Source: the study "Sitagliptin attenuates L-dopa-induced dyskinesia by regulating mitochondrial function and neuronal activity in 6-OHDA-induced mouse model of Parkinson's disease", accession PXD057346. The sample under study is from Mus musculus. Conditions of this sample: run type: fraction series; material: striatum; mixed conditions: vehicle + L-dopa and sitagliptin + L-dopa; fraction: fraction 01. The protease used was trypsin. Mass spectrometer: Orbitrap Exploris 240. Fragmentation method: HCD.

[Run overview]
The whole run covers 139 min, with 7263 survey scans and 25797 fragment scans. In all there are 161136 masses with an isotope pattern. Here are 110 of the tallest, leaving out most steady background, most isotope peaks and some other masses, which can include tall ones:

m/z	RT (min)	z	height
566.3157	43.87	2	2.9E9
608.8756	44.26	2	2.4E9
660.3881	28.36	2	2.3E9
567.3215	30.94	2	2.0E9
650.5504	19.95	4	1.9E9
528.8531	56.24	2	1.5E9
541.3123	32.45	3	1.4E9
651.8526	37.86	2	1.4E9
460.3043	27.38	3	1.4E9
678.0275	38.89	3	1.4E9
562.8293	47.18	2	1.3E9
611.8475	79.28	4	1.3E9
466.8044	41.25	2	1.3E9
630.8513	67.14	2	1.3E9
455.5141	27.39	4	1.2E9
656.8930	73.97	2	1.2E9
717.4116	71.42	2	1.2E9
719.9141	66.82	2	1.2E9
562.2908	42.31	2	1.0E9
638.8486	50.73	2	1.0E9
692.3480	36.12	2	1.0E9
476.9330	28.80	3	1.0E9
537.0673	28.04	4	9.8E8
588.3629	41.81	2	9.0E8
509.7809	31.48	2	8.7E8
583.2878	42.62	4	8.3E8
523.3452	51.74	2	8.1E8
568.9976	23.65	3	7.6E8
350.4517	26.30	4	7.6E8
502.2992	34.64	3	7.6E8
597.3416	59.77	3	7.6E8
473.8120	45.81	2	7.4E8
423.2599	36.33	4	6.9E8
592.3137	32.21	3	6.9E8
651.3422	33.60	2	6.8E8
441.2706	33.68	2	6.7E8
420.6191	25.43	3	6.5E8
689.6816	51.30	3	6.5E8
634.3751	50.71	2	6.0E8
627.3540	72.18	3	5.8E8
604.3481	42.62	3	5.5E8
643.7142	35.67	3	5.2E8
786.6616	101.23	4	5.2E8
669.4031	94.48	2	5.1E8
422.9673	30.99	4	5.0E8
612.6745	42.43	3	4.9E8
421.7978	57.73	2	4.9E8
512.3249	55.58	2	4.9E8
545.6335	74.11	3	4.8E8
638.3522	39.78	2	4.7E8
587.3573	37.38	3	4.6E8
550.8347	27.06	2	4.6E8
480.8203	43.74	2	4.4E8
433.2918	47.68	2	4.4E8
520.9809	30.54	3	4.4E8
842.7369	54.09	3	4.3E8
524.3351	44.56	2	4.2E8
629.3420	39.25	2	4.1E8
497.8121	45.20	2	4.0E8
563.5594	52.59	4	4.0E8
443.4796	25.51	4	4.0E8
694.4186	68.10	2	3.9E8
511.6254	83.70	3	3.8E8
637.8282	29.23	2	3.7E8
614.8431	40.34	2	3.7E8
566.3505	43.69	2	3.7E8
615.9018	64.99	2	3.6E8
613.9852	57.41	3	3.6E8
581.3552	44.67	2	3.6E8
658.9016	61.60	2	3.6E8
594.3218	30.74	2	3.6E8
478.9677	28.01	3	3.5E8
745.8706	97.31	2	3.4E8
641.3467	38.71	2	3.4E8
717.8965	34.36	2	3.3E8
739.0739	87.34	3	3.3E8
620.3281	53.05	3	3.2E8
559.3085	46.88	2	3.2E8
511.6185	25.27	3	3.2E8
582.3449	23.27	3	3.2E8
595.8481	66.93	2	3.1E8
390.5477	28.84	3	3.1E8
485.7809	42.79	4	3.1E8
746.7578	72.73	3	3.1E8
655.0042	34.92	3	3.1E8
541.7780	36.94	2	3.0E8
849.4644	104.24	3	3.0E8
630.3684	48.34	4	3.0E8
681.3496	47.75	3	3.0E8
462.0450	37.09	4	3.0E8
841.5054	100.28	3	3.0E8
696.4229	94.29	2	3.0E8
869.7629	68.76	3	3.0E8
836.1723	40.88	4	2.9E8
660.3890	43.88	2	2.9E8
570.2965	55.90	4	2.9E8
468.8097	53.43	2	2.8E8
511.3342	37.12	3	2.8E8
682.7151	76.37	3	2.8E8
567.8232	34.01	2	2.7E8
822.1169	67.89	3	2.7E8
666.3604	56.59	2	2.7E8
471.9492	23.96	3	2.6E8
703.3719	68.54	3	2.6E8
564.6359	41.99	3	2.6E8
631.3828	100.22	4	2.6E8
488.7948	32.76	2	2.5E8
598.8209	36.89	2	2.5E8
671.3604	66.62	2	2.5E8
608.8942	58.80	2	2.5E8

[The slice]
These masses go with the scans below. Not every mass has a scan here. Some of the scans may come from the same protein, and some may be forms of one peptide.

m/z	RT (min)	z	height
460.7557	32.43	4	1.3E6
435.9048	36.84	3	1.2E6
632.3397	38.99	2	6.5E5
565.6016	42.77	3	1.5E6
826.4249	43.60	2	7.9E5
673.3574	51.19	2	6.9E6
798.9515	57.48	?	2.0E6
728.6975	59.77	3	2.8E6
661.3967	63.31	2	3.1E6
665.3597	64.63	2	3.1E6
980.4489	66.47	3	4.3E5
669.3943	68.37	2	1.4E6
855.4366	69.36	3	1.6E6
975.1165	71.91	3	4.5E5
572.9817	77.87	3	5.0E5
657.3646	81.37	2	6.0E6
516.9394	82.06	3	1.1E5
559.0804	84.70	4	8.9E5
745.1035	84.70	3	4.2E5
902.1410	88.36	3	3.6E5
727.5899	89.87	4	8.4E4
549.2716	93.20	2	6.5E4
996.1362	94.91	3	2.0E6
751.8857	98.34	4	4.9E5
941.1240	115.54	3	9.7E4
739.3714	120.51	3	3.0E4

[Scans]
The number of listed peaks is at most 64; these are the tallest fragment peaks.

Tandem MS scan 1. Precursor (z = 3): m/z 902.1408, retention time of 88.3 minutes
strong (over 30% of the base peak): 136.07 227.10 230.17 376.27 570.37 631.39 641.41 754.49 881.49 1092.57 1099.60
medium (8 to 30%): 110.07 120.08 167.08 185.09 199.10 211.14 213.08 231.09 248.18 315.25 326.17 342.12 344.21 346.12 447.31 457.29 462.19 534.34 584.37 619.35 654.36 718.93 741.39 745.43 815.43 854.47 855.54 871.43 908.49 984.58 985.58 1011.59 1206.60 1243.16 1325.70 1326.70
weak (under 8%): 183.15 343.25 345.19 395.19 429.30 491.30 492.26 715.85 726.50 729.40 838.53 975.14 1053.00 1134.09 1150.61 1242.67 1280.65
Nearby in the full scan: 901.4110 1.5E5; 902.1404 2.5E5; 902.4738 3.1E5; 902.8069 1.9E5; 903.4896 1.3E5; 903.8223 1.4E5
Best match: [TMT6plex]-NLLAITEDPEVSTPSYNPSAK[TMT6plex], 99%
From: E3 ubiquitin-protein ligase PDZRN3 (Pdzrn3, Q69ZS0)
What each peak is:
imm Y	136.07
internal PS-18	167.08
internal PS	185.09
internal TP	199.10
internal DP	213.08
internal PE	227.10
cleaved tag	230.17
internal TE	231.09
internal PEV	326.17
internal EDP	342.12
b1	344.21
internal TED	346.12
y1	376.27
a2	429.30
y2	447.31
b2	457.29
internal PSYN	462.19
y3	534.34
b3	570.37
y4	631.39
b4	641.41
a5	726.50
y5	745.43
b5	754.49
b6	855.54
y6	908.49
b7	984.58
b7 iso1	985.58
y8	1092.57
b8	1099.60
y10	1280.65
b10	1325.70
b10 iso1	1326.70

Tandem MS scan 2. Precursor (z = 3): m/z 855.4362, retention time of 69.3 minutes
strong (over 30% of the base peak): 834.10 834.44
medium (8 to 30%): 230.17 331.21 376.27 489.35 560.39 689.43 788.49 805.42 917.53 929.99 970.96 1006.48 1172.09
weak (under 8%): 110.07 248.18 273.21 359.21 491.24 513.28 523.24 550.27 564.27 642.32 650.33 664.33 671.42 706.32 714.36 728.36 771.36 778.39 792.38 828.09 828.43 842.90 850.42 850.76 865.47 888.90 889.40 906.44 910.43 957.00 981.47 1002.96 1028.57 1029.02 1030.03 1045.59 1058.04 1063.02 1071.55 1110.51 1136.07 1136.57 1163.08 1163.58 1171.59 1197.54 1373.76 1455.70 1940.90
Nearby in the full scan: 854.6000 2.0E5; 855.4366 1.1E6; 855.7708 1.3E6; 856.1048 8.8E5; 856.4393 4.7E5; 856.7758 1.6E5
Best match: [TMT6plex]-EM[Oxidation]AEERAESLQQEVEALK[TMT6plex], 99%
From: Dynactin subunit 1 (Dctn1, O08788)
What each peak is:
cleaved tag	230.17
a1	331.21
b1	359.21
y1	376.27
y2	489.35
b3-64	513.28
b7-17^2	523.24
y3	560.39
b4-64	642.32
y4-18	671.42
y4	689.43
b4	706.32
b5-64	771.36
y5	788.49
precursor-64^3	834.10
precursor-64^3 iso1	834.44
y13^2	865.47
b13^2	888.90
b13^2 iso1	889.40
y6	917.53
y14^2	929.99
b15^2	1002.96
y7-17	1028.57
y16^2	1030.03
y7	1045.59
y10	1373.76
b11-64	1455.70
b15-64	1940.90

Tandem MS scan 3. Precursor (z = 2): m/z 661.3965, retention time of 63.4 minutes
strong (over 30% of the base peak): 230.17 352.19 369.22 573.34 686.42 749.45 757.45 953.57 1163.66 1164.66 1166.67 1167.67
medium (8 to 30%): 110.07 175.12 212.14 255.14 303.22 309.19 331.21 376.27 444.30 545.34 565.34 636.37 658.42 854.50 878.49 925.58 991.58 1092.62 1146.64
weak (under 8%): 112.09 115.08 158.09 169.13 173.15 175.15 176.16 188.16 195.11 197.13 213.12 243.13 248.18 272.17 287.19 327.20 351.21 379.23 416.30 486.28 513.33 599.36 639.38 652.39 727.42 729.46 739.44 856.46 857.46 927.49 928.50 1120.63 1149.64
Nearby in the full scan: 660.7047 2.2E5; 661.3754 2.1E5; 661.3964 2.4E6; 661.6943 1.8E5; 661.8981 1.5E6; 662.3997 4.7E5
Best match: [TMT6plex]-TLELAPVPPR, 99%
From: Disks large-associated protein 3 (Dlgap3, Q6PFD5)
What each peak is:
imm R-17	112.09
y1-17	158.09
internal PV-28	169.13
y1	175.12
internal PP	195.11
internal PV	197.13
cleaved tag	230.17
internal LE	243.13
y2-17	255.14
y2	272.17
a1	303.22
b1	331.21
y3-18	351.21
y3-17	352.19
y3	369.22
a2	416.30
b2	444.30
a3	545.34
y5	565.34
b3	573.34
y6	636.37
precursor-18^2	652.39
a4	658.42
b4	686.42
a5	729.46
b5-18	739.44
y7	749.45
b5	757.45
b6	854.50
y8	878.49
a7	925.58
b7	953.57
y9	991.58

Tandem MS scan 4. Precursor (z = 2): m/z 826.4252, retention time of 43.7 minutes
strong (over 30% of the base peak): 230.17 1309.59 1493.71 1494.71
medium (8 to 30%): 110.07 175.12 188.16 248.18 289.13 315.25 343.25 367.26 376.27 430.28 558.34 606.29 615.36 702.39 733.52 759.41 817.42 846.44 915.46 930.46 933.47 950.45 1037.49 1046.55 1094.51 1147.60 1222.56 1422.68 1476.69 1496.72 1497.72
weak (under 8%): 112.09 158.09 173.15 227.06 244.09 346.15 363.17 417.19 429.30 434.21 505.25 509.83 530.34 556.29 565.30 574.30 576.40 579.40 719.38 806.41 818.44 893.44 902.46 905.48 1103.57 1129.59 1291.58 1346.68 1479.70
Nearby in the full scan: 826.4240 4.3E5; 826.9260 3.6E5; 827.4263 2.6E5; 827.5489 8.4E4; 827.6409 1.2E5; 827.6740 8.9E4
Best match: [TMT6plex]-LSQGSGSSITAAGMR, 99%
From: Ras/Rap GTPase-activating protein SynGAP (Syngap1, F6SEU4)
What each peak is:
imm R-17	112.09
y1-17	158.09
y1	175.12
cleaved tag	230.17
y2-17	289.13
a1	315.25
b1	343.25
y3-17	346.15
y3	363.17
y4-17	417.19
b2	430.28
y4	434.21
y5	505.25
a3	530.34
b3	558.34
y6	606.29
b4	615.36
b5	702.39
y7	719.38
b6	759.41
y8	806.41
precursor-18^2	817.42
a7	818.44
b7	846.44
y9	893.44
a8	905.48
b8-18	915.46
b8	933.47
y10	950.45
y11	1037.49
b9	1046.55
y12	1094.51
b10-18	1129.59
b10	1147.60
y13	1222.56
y14-18	1291.58
y14	1309.59
b13	1346.68

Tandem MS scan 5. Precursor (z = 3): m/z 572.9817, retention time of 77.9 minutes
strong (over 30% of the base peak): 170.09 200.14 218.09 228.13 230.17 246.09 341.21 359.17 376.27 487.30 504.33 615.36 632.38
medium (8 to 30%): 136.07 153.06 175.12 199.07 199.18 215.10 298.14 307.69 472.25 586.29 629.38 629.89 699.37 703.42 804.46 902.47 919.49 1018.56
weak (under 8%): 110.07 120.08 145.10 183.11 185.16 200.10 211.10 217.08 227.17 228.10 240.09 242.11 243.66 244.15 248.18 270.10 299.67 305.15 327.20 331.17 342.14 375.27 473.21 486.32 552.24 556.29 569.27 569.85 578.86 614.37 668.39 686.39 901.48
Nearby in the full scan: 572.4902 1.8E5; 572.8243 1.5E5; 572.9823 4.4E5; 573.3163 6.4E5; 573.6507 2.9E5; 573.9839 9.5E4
Best match: NMLINIVDTAQQK[TMT6plex], 99%
From: SH3 and multiple ankyrin repeat domains protein 2 (Shank2, Q80Z38)
What each peak is:
internal DT-18	199.07
internal LI-28	199.18
internal AQ	200.10
internal IN-28	200.14
internal VD	215.10
internal DT	217.08
a2	218.09
internal LI	227.17
internal IN	228.13
cleaved tag	230.17
y2-17^2	244.15
b2	246.09
internal NIV	327.20
a3	331.17
internal LIN	341.21
b3-17	342.14
b3	359.17
y1	376.27
b4	472.25
y2-18	486.32
y2-17	487.30
y2	504.33
b5-17	569.27
b5	586.29
y3-18	614.37
y3-17	615.36
y3	632.38
y4-17	686.39
b6	699.37
y4	703.42
y5	804.46
y6-18	901.48
y6-17	902.47
y6	919.49
y7	1018.56

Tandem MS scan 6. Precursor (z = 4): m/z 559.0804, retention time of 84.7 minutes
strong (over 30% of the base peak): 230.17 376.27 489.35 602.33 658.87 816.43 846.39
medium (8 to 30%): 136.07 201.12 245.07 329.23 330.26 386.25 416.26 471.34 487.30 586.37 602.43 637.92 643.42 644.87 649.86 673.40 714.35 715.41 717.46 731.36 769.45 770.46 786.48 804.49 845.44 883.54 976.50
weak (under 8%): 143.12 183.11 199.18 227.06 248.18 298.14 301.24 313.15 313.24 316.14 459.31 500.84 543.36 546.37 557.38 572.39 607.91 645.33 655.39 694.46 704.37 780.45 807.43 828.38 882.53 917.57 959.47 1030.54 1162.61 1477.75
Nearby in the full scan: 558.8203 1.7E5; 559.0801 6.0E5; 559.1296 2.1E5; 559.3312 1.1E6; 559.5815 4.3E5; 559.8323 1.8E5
Best match: [TMT6plex]-VSADEDLK[TMT6plex]LSDLLK[TMT6plex], 99%
From: Sorting nexin-6 (Snx6, Q6P8X1)
What each peak is:
internal LS-18	183.11
internal LS	201.12
internal DE-18	227.06
cleaved tag	230.17
internal DE	245.07
internal LSD-18	298.14
a1	301.24
internal LSD	316.14
b1	329.23
y1	376.27
b2	416.26
a3	459.31
y2-18	471.34
b3	487.30
y2	489.35
internal DLK[TMT6plex]	586.37
b4	602.33
y3	602.43
y7^2	637.92
b8-18^2	649.86
b8^2	658.87
internal K[TMT6plex]LSD	673.40
y8^2	694.46
b9^2	715.41
y4	717.46
b5	731.36
y5-18	786.48
y5	804.49
b11-18^2	807.43
b11^2	816.43
b6-18	828.38
b6	846.39
y6	917.57
b7	959.47

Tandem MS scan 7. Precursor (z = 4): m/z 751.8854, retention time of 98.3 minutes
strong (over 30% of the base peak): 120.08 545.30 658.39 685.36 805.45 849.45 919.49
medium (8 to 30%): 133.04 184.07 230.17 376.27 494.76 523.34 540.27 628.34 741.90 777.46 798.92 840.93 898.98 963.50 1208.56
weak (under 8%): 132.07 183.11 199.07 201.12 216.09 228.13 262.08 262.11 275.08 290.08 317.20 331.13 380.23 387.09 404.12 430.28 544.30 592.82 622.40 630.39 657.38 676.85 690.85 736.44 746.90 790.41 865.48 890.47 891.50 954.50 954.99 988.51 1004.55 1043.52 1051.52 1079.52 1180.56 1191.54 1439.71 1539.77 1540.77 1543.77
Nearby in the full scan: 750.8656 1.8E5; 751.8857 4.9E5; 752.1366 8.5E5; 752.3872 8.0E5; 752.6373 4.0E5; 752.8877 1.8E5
Best match: [TMT6plex]-SLDLFNC[Carbamidomethyl]EVTNLNAYRENVFK[TMT6plex], 99%
From: Acidic leucine-rich nuclear phosphoprotein 32 family member A (Anp32a, O35381)
What each peak is:
imm F	120.08
imm C(cam)	133.04
internal VT-18	183.11
internal VT	201.12
internal TN	216.09
internal NL	228.13
cleaved tag	230.17
internal C[Carbamidomethyl]E-28	262.08
internal FN	262.11
internal NC[Carbamidomethyl]	275.08
internal C[Carbamidomethyl]E	290.08
b1	317.20
y1	376.27
internal NC[Carbamidomethyl]E	404.12
b2	430.28
y2	523.34
b3	545.30
y7^2	592.82
y3	622.40
y8^2	628.34
a4	630.39
b4	658.39
y9-17^2	676.85
y9^2	685.36
y4	736.44
y10^2	741.90
a5	777.46
y11-17^2	790.41
y11^2	798.92
b5	805.45
y12-17^2	840.93
y12^2	849.45
y5	865.48
y13-17^2	890.47
a6	891.50
y13^2	898.98
b6	919.49
y14-18^2	954.50
y14-17^2	954.99
y14^2	963.50
y6-17	1004.55
y15^2	1043.52
a7	1051.52
b7	1079.52
a8	1180.56
b8-17	1191.54
b8	1208.56

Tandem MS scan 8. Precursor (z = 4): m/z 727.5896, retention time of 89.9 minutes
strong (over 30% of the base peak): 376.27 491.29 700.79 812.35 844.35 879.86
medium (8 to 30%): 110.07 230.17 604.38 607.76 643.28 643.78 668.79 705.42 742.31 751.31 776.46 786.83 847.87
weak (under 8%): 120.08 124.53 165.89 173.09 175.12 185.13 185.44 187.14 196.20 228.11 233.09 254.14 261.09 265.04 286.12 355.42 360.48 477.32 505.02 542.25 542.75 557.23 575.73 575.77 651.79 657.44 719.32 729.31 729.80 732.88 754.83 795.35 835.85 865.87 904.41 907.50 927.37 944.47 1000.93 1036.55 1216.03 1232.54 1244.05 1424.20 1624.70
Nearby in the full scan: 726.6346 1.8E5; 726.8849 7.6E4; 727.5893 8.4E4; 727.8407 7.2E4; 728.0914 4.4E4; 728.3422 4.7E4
Best match: [TMT6plex]-ERYM[Oxidation]EEMADTADAIEMATLDK[TMT6plex], 95% / [TMT6plex]-ERYMEEM[Oxidation]ADTADAIEMATLDK[TMT6plex], 5%
These differ only in where the modification sits.
From: Dynactin subunit 1 (Dctn1, O08788)
What each peak is, assuming the first:
internal TA	173.09
internal AI	185.13
cleaved tag	230.17
internal EM-28	233.09
internal EM	261.09
y1	376.27
y2	491.29
b6^2	542.25
y3	604.38
b7^2	607.76
b8^2	643.28
b8^2 iso1	643.78
b9^2	700.79
y4	705.42
b10-18^2	742.31
b10^2	751.31
y5	776.46
b11^2	786.83
b12^2	844.35
b13^2	879.86
y15-17^2	904.41
y6	907.50
b15^2	1000.93
y7	1036.55

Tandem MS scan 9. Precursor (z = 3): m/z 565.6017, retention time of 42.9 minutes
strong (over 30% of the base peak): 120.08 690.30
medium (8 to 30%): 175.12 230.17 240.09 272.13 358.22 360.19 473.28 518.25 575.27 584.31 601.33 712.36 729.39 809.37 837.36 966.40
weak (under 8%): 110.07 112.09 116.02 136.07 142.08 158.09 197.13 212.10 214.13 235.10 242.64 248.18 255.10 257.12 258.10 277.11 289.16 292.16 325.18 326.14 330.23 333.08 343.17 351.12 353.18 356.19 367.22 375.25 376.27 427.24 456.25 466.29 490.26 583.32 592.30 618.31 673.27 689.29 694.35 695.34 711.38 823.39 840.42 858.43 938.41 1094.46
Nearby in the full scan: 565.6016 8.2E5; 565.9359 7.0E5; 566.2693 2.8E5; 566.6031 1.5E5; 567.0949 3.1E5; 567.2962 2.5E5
Best match: [TMT6plex]-QC[Carbamidomethyl]GDFEQQLANR, 99%
From: Conserved oligomeric Golgi complex subunit 7 (Cog7, Q3UM29)
What each peak is:
imm R-17	112.09
imm F	120.08
y1-17	158.09
y1	175.12
cleaved tag	230.17
internal EQ-18	240.09
internal QQ	257.12
internal EQ	258.10
y2-17	272.13
internal FE	277.11
y2	289.16
a1	330.23
internal C[Carbamidomethyl]GD	333.08
y3-17	343.17
b1	358.22
y3	360.19
y4-17	456.25
y4	473.28
a2	490.26
b2	518.25
b3	575.27
y5-17	584.31
y5	601.33
b4-17	673.27
b4	690.30
y6-17	712.36
y6	729.39
a5	809.37
b5	837.36
y7-18	840.42
y7	858.43
a6	938.41
b6	966.40
b7	1094.46

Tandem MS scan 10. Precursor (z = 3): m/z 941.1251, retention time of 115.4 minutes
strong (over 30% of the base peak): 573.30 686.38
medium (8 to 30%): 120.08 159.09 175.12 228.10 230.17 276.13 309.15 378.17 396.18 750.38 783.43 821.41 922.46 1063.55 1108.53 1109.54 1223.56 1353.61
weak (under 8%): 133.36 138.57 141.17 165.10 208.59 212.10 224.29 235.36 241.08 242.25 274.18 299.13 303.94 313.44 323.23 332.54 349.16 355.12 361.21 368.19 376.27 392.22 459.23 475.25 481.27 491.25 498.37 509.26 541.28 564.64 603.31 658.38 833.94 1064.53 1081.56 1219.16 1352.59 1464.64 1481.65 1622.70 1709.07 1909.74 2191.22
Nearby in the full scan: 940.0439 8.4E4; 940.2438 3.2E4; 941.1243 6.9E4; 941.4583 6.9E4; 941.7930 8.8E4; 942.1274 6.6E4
Best match: [TMT6plex]-LDDIPPNSLFQEDWTAFQNSVR, 99%
From: Conserved oligomeric Golgi complex subunit 7 (Cog7, Q3UM29)
What each peak is:
imm F	120.08
imm W	159.09
y1	175.12
internal PN	212.10
cleaved tag	230.17
y2	274.18
internal FQ	276.13
internal PNS	299.13
internal PPN	309.15
y3	361.21
internal PPNS	396.18
y4	475.25
internal PPNSL	509.26
b3	573.30
y5	603.31
a4	658.38
b4	686.38
y6	750.38
b5	783.43
y7	821.41
y8	922.46
b8-18	1063.55
b8-17	1064.53
b8	1081.56
y9	1108.53
y9 iso1	1109.54
y10	1223.56
y11	1352.59
y11 iso1	1353.61

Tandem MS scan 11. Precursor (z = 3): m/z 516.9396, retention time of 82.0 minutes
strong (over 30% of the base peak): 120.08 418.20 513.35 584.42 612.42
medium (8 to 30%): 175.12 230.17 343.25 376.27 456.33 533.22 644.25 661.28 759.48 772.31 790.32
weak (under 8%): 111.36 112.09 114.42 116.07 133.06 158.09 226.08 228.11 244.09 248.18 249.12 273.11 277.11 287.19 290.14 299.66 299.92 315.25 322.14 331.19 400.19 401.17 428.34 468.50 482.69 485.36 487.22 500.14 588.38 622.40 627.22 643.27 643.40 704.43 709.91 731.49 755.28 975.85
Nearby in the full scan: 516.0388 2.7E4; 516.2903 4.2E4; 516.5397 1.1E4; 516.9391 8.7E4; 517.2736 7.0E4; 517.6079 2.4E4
Best match: [TMT6plex]-LLGVFEQN[Deamidated]QDR, 99%
From: Diphosphoinositol polyphosphate phosphohydrolase 3-alpha (Nudt10, P0C027)
What each peak is:
imm R-17	112.09
imm F	120.08
y1-17	158.09
y1	175.12
cleaved tag	230.17
internal QN[Deamidated]	244.09
internal FE-28	249.12
y2-17	273.11
internal FE	277.11
y2	290.14
a1	315.25
y5-18^2	322.14
b1	343.25
y3-18	400.19
y3-17	401.17
y3	418.20
a2	428.34
b2	456.33
a3	485.36
b3	513.35
y4	533.22
a4	584.42
b4	612.42
y5-18	643.27
y5-17	644.25
y5	661.28
a5	731.49
b5	759.48
y6-18	772.31
y6	790.32

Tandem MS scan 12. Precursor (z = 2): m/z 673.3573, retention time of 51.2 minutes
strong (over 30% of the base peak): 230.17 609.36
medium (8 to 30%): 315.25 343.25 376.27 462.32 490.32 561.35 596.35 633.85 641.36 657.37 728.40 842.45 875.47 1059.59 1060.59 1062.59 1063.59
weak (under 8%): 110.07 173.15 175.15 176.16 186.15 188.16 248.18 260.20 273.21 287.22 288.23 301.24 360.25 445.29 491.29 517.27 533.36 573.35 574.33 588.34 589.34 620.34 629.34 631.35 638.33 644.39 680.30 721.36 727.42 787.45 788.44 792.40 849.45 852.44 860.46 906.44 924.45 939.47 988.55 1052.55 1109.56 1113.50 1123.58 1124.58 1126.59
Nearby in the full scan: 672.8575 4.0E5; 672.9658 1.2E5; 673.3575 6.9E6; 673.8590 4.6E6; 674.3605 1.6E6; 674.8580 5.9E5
Best match: [TMT6plex]-IFAM[Oxidation]M[Oxidation]DK[TMT6plex], 99%
From: Neuronal calcium sensor 1 (Ncs1, Q8BNY6)
What each peak is:
cleaved tag	230.17
a1	315.25
b1	343.25
y1	376.27
a2	462.32
b2	490.32
y2	491.29
a3	533.36
b3	561.35
y3-64	574.33
y3	638.33
precursor-64^2	641.36
b4-64	644.39
y4-64	721.36
y5-64	792.40
b6-64	906.44
y6-64	939.47

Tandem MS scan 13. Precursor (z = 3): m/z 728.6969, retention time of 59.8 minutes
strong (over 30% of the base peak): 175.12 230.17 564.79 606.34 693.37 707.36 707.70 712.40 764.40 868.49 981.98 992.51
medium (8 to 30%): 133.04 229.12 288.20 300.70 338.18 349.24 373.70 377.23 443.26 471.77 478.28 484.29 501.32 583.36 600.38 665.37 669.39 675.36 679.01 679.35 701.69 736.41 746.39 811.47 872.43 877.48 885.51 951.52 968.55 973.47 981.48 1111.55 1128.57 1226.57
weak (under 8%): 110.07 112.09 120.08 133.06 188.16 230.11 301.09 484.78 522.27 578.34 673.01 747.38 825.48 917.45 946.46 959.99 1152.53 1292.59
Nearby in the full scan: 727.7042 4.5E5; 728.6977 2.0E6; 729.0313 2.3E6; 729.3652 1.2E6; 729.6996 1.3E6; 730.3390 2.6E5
Best match: [TMT6plex]-FTQSALDC[Carbamidomethyl]M[Oxidation]GVEVGRLR, 99%
From: Dynactin subunit 1 (Dctn1, O08788)
What each peak is:
imm R-17	112.09
imm F	120.08
imm C(cam)	133.04
y1	175.12
internal LD	229.12
internal TQ	230.11
cleaved tag	230.17
y2	288.20
y5^2	300.70
a1	349.24
b1	377.23
y8^2	443.26
b2	478.28
y4-17	484.29
y4	501.32
a3	578.34
y5-17	583.36
y5	600.38
b3	606.34
a4	665.37
b4-18	675.36
b4	693.37
precursor-64^3	707.36
precursor-64^3 iso1	707.70
y6-17	712.40
a5	736.41
b5-18	746.39
b5-17	747.38
b5	764.40
y7-17	811.47
y8-17	868.49
b6	877.48
y8	885.51
y9-64	968.55
b7	992.51
y10-64	1128.57
b8	1152.53
b10-64	1292.59

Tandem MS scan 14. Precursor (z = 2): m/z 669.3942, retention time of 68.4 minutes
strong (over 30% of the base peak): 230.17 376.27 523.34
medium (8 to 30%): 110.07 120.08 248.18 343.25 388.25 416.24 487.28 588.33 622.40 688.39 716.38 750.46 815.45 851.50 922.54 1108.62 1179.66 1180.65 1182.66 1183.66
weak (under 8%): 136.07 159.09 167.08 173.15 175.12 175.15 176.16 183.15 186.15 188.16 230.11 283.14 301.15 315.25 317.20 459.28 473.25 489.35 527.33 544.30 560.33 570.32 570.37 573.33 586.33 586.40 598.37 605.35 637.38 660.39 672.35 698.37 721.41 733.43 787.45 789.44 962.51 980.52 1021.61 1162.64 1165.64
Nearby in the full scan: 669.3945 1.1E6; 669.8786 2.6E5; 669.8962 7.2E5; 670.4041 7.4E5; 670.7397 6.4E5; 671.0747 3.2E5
Best match: [TMT6plex]-WATQVFK[TMT6plex], 99%
From: Conserved oligomeric Golgi complex subunit 7 (Cog7, Q3UM29) (or a close relative)
What each peak is:
imm F	120.08
imm W	159.09
internal TQ	230.11
cleaved tag	230.17
internal ATQ-18	283.14
internal ATQ	301.15
y1	376.27
a1	388.25
b1	416.24
a2	459.28
b2	487.28
y2	523.34
a3	560.33
b3-18	570.32
b3	588.33
y3	622.40
precursor-18^2	660.39
a4	688.39
b4-18	698.37
b4	716.38
y4-17	733.43
y4	750.46
a5	787.45
b5	815.45
y5	851.50
y6	922.54
b6	962.51

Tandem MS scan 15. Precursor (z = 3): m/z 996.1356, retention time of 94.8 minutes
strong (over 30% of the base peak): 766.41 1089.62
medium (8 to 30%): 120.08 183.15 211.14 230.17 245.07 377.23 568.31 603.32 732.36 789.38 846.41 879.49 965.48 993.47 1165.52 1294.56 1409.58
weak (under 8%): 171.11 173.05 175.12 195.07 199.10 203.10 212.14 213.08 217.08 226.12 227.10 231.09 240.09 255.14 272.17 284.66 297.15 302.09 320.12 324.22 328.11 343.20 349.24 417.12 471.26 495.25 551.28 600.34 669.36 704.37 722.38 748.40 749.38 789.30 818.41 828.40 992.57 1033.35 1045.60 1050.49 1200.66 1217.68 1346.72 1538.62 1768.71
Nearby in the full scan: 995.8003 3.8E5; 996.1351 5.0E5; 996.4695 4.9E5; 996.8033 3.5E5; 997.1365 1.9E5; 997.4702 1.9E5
Best match: [TMT6plex]-FPEEGGFGDEDETEQPLLPTPGAAPR via the M+1 peak, 99%
From: SH3 and multiple ankyrin repeat domains protein 2 (Shank2, Q80Z38)
What each peak is:
imm F	120.08
internal PT-28	171.11
internal GD	173.05
y1	175.12
internal PL-28	183.15
internal PT	199.10
internal ET-28	203.10
internal PL	211.14
internal ET-18	213.08
internal DE-28	217.08
internal QP	226.12
internal PE	227.10
cleaved tag	230.17
internal ET	231.09
internal DE	245.07
y2-17	255.14
y2	272.17
y6^2	284.66
internal PGAA	297.15
internal GDE	302.09
internal FGD	320.12
internal PLL	324.22
y3	343.20
a1	349.24
b1	377.23
internal GDED	417.12
y5	471.26
internal PTPGAA	495.25
y6-17	551.28
y6	568.31
y12-18^2	600.34
b3	603.32
y7	669.36
a4	704.37
b4	732.36
y8-18	748.40
y8-17	749.38
y8	766.41
b5	789.38
a6	818.41
b6-18	828.40
b6	846.41
y9	879.49
a7	965.48
y10	992.57
b7	993.47
b8	1050.49
y11	1089.62
b9	1165.52
y12-17	1200.66
y12	1217.68
b10	1294.56
y13	1346.72
b11	1409.58
b12	1538.62
b14	1768.71

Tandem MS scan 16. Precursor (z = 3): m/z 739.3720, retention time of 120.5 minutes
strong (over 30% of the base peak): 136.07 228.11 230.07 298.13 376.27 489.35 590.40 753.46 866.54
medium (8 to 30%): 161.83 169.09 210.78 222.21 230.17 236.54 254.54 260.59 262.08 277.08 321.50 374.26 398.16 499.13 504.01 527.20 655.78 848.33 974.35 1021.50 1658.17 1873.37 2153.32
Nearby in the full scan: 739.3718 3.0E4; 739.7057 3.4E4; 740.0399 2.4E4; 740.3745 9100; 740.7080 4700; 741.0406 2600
Best match: DNPAEYASLM[Oxidation]EILYTLK[TMT6plex], 99%
From: Conserved oligomeric Golgi complex subunit 7 (Cog7, Q3UM29)
What each peak is:
imm Y	136.07
internal PA	169.09
b2	230.07
cleaved tag	230.17
internal M[Oxidation]E	277.08
internal PAE	298.13
y1	376.27
b4	398.16
y2	489.35
b5	527.20
y3	590.40
y4	753.46
b8	848.33
y5	866.54

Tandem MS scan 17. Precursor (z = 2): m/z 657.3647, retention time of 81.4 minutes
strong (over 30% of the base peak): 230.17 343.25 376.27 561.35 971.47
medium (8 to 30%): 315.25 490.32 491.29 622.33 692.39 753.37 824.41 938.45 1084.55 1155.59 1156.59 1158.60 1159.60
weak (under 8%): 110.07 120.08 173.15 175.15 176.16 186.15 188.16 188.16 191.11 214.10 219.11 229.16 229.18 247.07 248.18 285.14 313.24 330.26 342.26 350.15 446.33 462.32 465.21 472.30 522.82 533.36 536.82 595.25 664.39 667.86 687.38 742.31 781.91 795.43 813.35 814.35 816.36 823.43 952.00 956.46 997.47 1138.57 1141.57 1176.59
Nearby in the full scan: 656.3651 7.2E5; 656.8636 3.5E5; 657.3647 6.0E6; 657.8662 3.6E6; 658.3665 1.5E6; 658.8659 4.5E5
Relative to scan 12, this peptide measures about 31.99 Da lighter. The peaks in common include that scan's b1, b2, b3, y1 and y2.
Best match: [TMT6plex]-IFAMMDK[TMT6plex], 99%
From: Neuronal calcium sensor 1 (Ncs1, Q8BNY6)
What each peak is:
imm F	120.08
internal FA-28	191.11
internal FA	219.11
cleaved tag	230.17
internal MD	247.07
a1	315.25
b1	343.25
internal FAM	350.15
y1	376.27
a2	462.32
b2	490.32
y2	491.29
a3	533.36
b3	561.35
y3	622.33
a4	664.39
b4	692.39
y4	753.37
a5	795.43
b5	823.43
y5	824.41
b6	938.45
y6	971.47

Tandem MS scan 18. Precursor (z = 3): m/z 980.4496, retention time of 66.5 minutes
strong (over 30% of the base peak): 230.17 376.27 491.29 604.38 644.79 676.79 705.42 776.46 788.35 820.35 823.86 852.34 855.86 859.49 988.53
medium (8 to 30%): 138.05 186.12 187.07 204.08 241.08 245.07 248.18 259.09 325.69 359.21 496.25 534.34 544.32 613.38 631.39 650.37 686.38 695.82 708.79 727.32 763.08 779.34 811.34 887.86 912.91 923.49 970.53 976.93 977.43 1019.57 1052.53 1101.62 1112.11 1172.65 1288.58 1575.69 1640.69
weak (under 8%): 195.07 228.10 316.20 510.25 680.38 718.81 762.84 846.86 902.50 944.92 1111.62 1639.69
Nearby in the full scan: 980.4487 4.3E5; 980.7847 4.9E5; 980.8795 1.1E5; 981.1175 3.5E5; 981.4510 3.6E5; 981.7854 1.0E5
Best match: [TMT6plex]-ERYMEEM[Dioxidation]ADTADAIEM[Oxidation]ATLDK[TMT6plex], 50% / [TMT6plex]-ERYM[Dioxidation]EEMADTADAIEM[Oxidation]ATLDK[TMT6plex], 40%
These differ only in where the modification sits.
From: Dynactin subunit 1 (Dctn1, O08788)
What each peak is, assuming the first:
cleaved tag	230.17
b1	359.21
y1	376.27
y2	491.29
y3	604.38
a3	650.37
y4	705.42
b9^2	708.79
y5	776.46
b12^2	852.34
y6-64	859.49
b13^2	887.86
y6	923.49
y7-64	988.53
y7	1052.53
y8-64	1101.62
y9-64	1172.65

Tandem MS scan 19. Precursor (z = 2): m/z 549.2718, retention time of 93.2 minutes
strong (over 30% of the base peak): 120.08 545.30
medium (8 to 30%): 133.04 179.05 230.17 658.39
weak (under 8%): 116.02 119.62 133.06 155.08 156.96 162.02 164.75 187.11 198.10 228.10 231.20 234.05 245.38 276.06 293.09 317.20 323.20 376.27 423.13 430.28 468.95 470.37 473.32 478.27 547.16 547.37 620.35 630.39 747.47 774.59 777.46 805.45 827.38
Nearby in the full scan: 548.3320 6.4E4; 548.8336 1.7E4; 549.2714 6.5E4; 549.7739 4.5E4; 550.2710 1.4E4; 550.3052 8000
Relative to scan 7, this peptide measures about 1906.98 Da lighter. Recurring here: scan 7's b1, b2, b3, b4 and b5.
Best match: [TMT6plex]-SLDLFNC[Carbamidomethyl], 99%
From: Acidic leucine-rich nuclear phosphoprotein 32 family member A (Anp32a, O35381) (or a close relative)
What each peak is:
imm F	120.08
imm C(cam)	133.04
y1	179.05
cleaved tag	230.17
y2-17	276.06
y2	293.09
b1	317.20
y3-17	423.13
b2	430.28
b3	545.30
a4	630.39
b4	658.39
a5	777.46
b5	805.45

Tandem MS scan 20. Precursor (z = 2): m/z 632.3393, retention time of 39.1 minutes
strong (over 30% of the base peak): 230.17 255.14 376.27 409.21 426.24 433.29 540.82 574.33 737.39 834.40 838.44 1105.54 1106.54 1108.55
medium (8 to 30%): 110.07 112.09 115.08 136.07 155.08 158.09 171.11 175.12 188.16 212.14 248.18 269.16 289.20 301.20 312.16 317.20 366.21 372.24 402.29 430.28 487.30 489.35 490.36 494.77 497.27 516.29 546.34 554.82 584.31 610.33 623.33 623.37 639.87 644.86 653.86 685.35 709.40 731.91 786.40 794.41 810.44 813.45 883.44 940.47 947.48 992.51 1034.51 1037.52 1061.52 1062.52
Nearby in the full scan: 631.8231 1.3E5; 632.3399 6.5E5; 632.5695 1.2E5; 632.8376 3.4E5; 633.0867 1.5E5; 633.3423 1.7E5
Best match: [TMT6plex]-SLGSYTPGPR, 99%
From: SH3 and multiple ankyrin repeat domains protein 2 (Shank2, Q80Z38)
What each peak is:
imm R-17	112.09
imm Y	136.07
y1-17	158.09
y1	175.12
cleaved tag	230.17
y2-17	255.14
a1	289.20
y3-17	312.16
b1	317.20
a2	402.29
y4-17	409.21
y4	426.24
b2	430.28
b3	487.30
a4	546.34
b4	574.33
precursor-18^2	623.33
a5	709.40
b5	737.39
a6	810.44
y8	834.40
b6	838.44
y9	947.48
b8	992.51

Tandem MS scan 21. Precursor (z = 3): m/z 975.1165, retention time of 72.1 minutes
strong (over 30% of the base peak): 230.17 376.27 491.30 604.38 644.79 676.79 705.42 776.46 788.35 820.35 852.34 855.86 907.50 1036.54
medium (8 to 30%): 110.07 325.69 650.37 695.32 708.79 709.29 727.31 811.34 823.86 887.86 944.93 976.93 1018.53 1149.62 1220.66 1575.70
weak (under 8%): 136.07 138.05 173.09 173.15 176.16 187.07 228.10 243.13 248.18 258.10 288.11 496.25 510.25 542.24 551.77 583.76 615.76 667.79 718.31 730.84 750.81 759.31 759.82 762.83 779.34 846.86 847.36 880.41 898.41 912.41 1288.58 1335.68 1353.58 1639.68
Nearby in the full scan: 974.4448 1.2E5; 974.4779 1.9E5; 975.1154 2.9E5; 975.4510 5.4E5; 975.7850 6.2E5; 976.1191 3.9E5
Against scan 8, this peptide measures about 16.00 Da heavier. Shared peaks include that scan's b6^2, y1, y2, y3, y4, y5, y6 and y7. Shifted by that mass, divided by the ion's charge: scan 8's b7^2 to 615.76, b9^2 to 708.79, b10^2 to 759.31, b12^2 to 852.34, b13^2 to 887.86.
Best match: [TMT6plex]-ERYM[Oxidation]EEM[Oxidation]ADTADAIEMATLDK[TMT6plex], 99%
From: Dynactin subunit 1 (Dctn1, O08788)
What each peak is:
imm Y	136.07
internal TA	173.09
internal AD	187.07
cleaved tag	230.17
internal IE	243.13
internal ADA	258.10
internal ADT	288.11
y1	376.27
y2	491.30
b6^2	542.24
y3	604.38
b7^2	615.76
a3	650.37
y4	705.42
b9^2	708.79
b9^2 iso1	709.29
b10^2	759.31
b10^2 iso1	759.82
y5	776.46
b12^2	852.34
b13^2	887.86
y6	907.50
y7-18	1018.53
y7	1036.54
y8	1149.62
y9	1220.66
y10	1335.68
b12-64	1639.68

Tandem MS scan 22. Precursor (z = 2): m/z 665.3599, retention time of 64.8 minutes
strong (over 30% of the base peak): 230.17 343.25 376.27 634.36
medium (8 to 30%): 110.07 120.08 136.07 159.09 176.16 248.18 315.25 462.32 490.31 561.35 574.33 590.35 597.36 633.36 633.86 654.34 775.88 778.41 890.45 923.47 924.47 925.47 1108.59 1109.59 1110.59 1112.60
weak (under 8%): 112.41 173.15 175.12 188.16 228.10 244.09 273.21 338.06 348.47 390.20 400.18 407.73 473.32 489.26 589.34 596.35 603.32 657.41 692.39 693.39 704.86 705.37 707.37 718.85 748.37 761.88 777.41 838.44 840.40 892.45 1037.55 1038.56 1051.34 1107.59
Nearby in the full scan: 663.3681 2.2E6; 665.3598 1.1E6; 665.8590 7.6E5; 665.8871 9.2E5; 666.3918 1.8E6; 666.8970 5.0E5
Compared with scan 12, the neutral mass is about 15.99 Da lighter. Recurring here: that scan's b1, b2, b3 and y1.
Best match: [TMT6plex]-IFAMM[Oxidation]DK[TMT6plex], 95%
From: Neuronal calcium sensor 1 (Ncs1, Q8BNY6)
What each peak is:
imm F	120.08
cleaved tag	230.17
a1	315.25
b1	343.25
y1	376.27
a2	462.32
b2	490.31
b3	561.35
y3-64	574.33
precursor-64^2	633.36
b4	692.39
y4-64	705.37
y5	840.40
b6-64	890.45
y6-64	923.47

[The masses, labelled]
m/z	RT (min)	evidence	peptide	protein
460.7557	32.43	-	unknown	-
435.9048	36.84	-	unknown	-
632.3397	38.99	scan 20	[TMT6plex]-SLGSYTPGPR	Shank2
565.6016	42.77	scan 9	[TMT6plex]-QC[Carbamidomethyl]GDFEQQLANR	Cog7
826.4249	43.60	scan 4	[TMT6plex]-LSQGSGSSITAAGMR	Syngap1
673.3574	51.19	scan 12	[TMT6plex]-IFAM[Oxidation]M[Oxidation]DK[TMT6plex]	Ncs1
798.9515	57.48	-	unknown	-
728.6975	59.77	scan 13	[TMT6plex]-FTQSALDC[Carbamidomethyl]M[Oxidation]GVEVGRLR	Dctn1
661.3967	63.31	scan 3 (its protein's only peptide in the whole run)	[TMT6plex]-TLELAPVPPR	Dlgap3 (rests on one peptide)
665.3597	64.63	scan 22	[TMT6plex]-IFAMM[Oxidation]DK[TMT6plex]	Ncs1
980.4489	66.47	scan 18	[TMT6plex]-ERYMEEM[Dioxidation]ADTADAIEM[Oxidation]ATLDK[TMT6plex] (site uncertain)	Dctn1
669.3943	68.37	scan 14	[TMT6plex]-WATQVFK[TMT6plex]	Cog7 (or a close relative)
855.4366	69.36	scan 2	[TMT6plex]-EM[Oxidation]AEERAESLQQEVEALK[TMT6plex]	Dctn1
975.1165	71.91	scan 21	[TMT6plex]-ERYM[Oxidation]EEM[Oxidation]ADTADAIEMATLDK[TMT6plex]	Dctn1
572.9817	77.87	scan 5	NMLINIVDTAQQK[TMT6plex]	Shank2
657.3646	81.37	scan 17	[TMT6plex]-IFAMMDK[TMT6plex]	Ncs1
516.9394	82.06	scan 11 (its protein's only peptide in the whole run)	[TMT6plex]-LLGVFEQN[Deamidated]QDR	Nudt10 (rests on one peptide)
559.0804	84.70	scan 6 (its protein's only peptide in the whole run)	[TMT6plex]-VSADEDLK[TMT6plex]LSDLLK[TMT6plex]	Snx6 (rests on one peptide)
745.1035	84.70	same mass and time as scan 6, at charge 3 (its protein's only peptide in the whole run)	[TMT6plex]-VSADEDLK[TMT6plex]LSDLLK[TMT6plex]	Snx6 (rests on one peptide)
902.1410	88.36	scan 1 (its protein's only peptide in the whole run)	[TMT6plex]-NLLAITEDPEVSTPSYNPSAK[TMT6plex]	Pdzrn3 (rests on one peptide)
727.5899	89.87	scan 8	[TMT6plex]-ERYM[Oxidation]EEMADTADAIEMATLDK[TMT6plex] (site uncertain)	Dctn1
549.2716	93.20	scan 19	[TMT6plex]-SLDLFNC[Carbamidomethyl]	Anp32a (or a close relative)
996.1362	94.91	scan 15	[TMT6plex]-FPEEGGFGDEDETEQPLLPTPGAAPR via the M+1 peak	Shank2
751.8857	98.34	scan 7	[TMT6plex]-SLDLFNC[Carbamidomethyl]EVTNLNAYRENVFK[TMT6plex]	Anp32a
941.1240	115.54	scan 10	[TMT6plex]-LDDIPPNSLFQEDWTAFQNSVR	Cog7
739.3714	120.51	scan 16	DNPAEYASLM[Oxidation]EILYTLK[TMT6plex]	Cog7

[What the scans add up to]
- Scans 2, 8, 13, 18 and 21: 3 peptides of Dynactin subunit 1 (Dctn1, O08788). These scans cover residues 291-329 and 752-768 of its 1281 residues.
- Scans 5, 15 and 20: 3 peptides of SH3 and multiple ankyrin repeat domains protein 2 (Shank2, Q80Z38). These scans cover residues 84-93, 751-776 and 922-934 of its 1476 residues.
- Scans 7 and 19: 2 peptides of Acidic leucine-rich nuclear phosphoprotein 32 family member A (Anp32a, O35381). These scans cover residues 117-137 of its 247 residues. 1 of the peptides could also come from a close relative.
- Scans 9, 10, 14 and 16: 4 peptides of Conserved oligomeric Golgi complex subunit 7 (Cog7, Q3UM29). These scans cover residues 267-273, 449-470, 481-492 and 538-554 of its 770 residues. 1 of the peptides could also come from a close relative.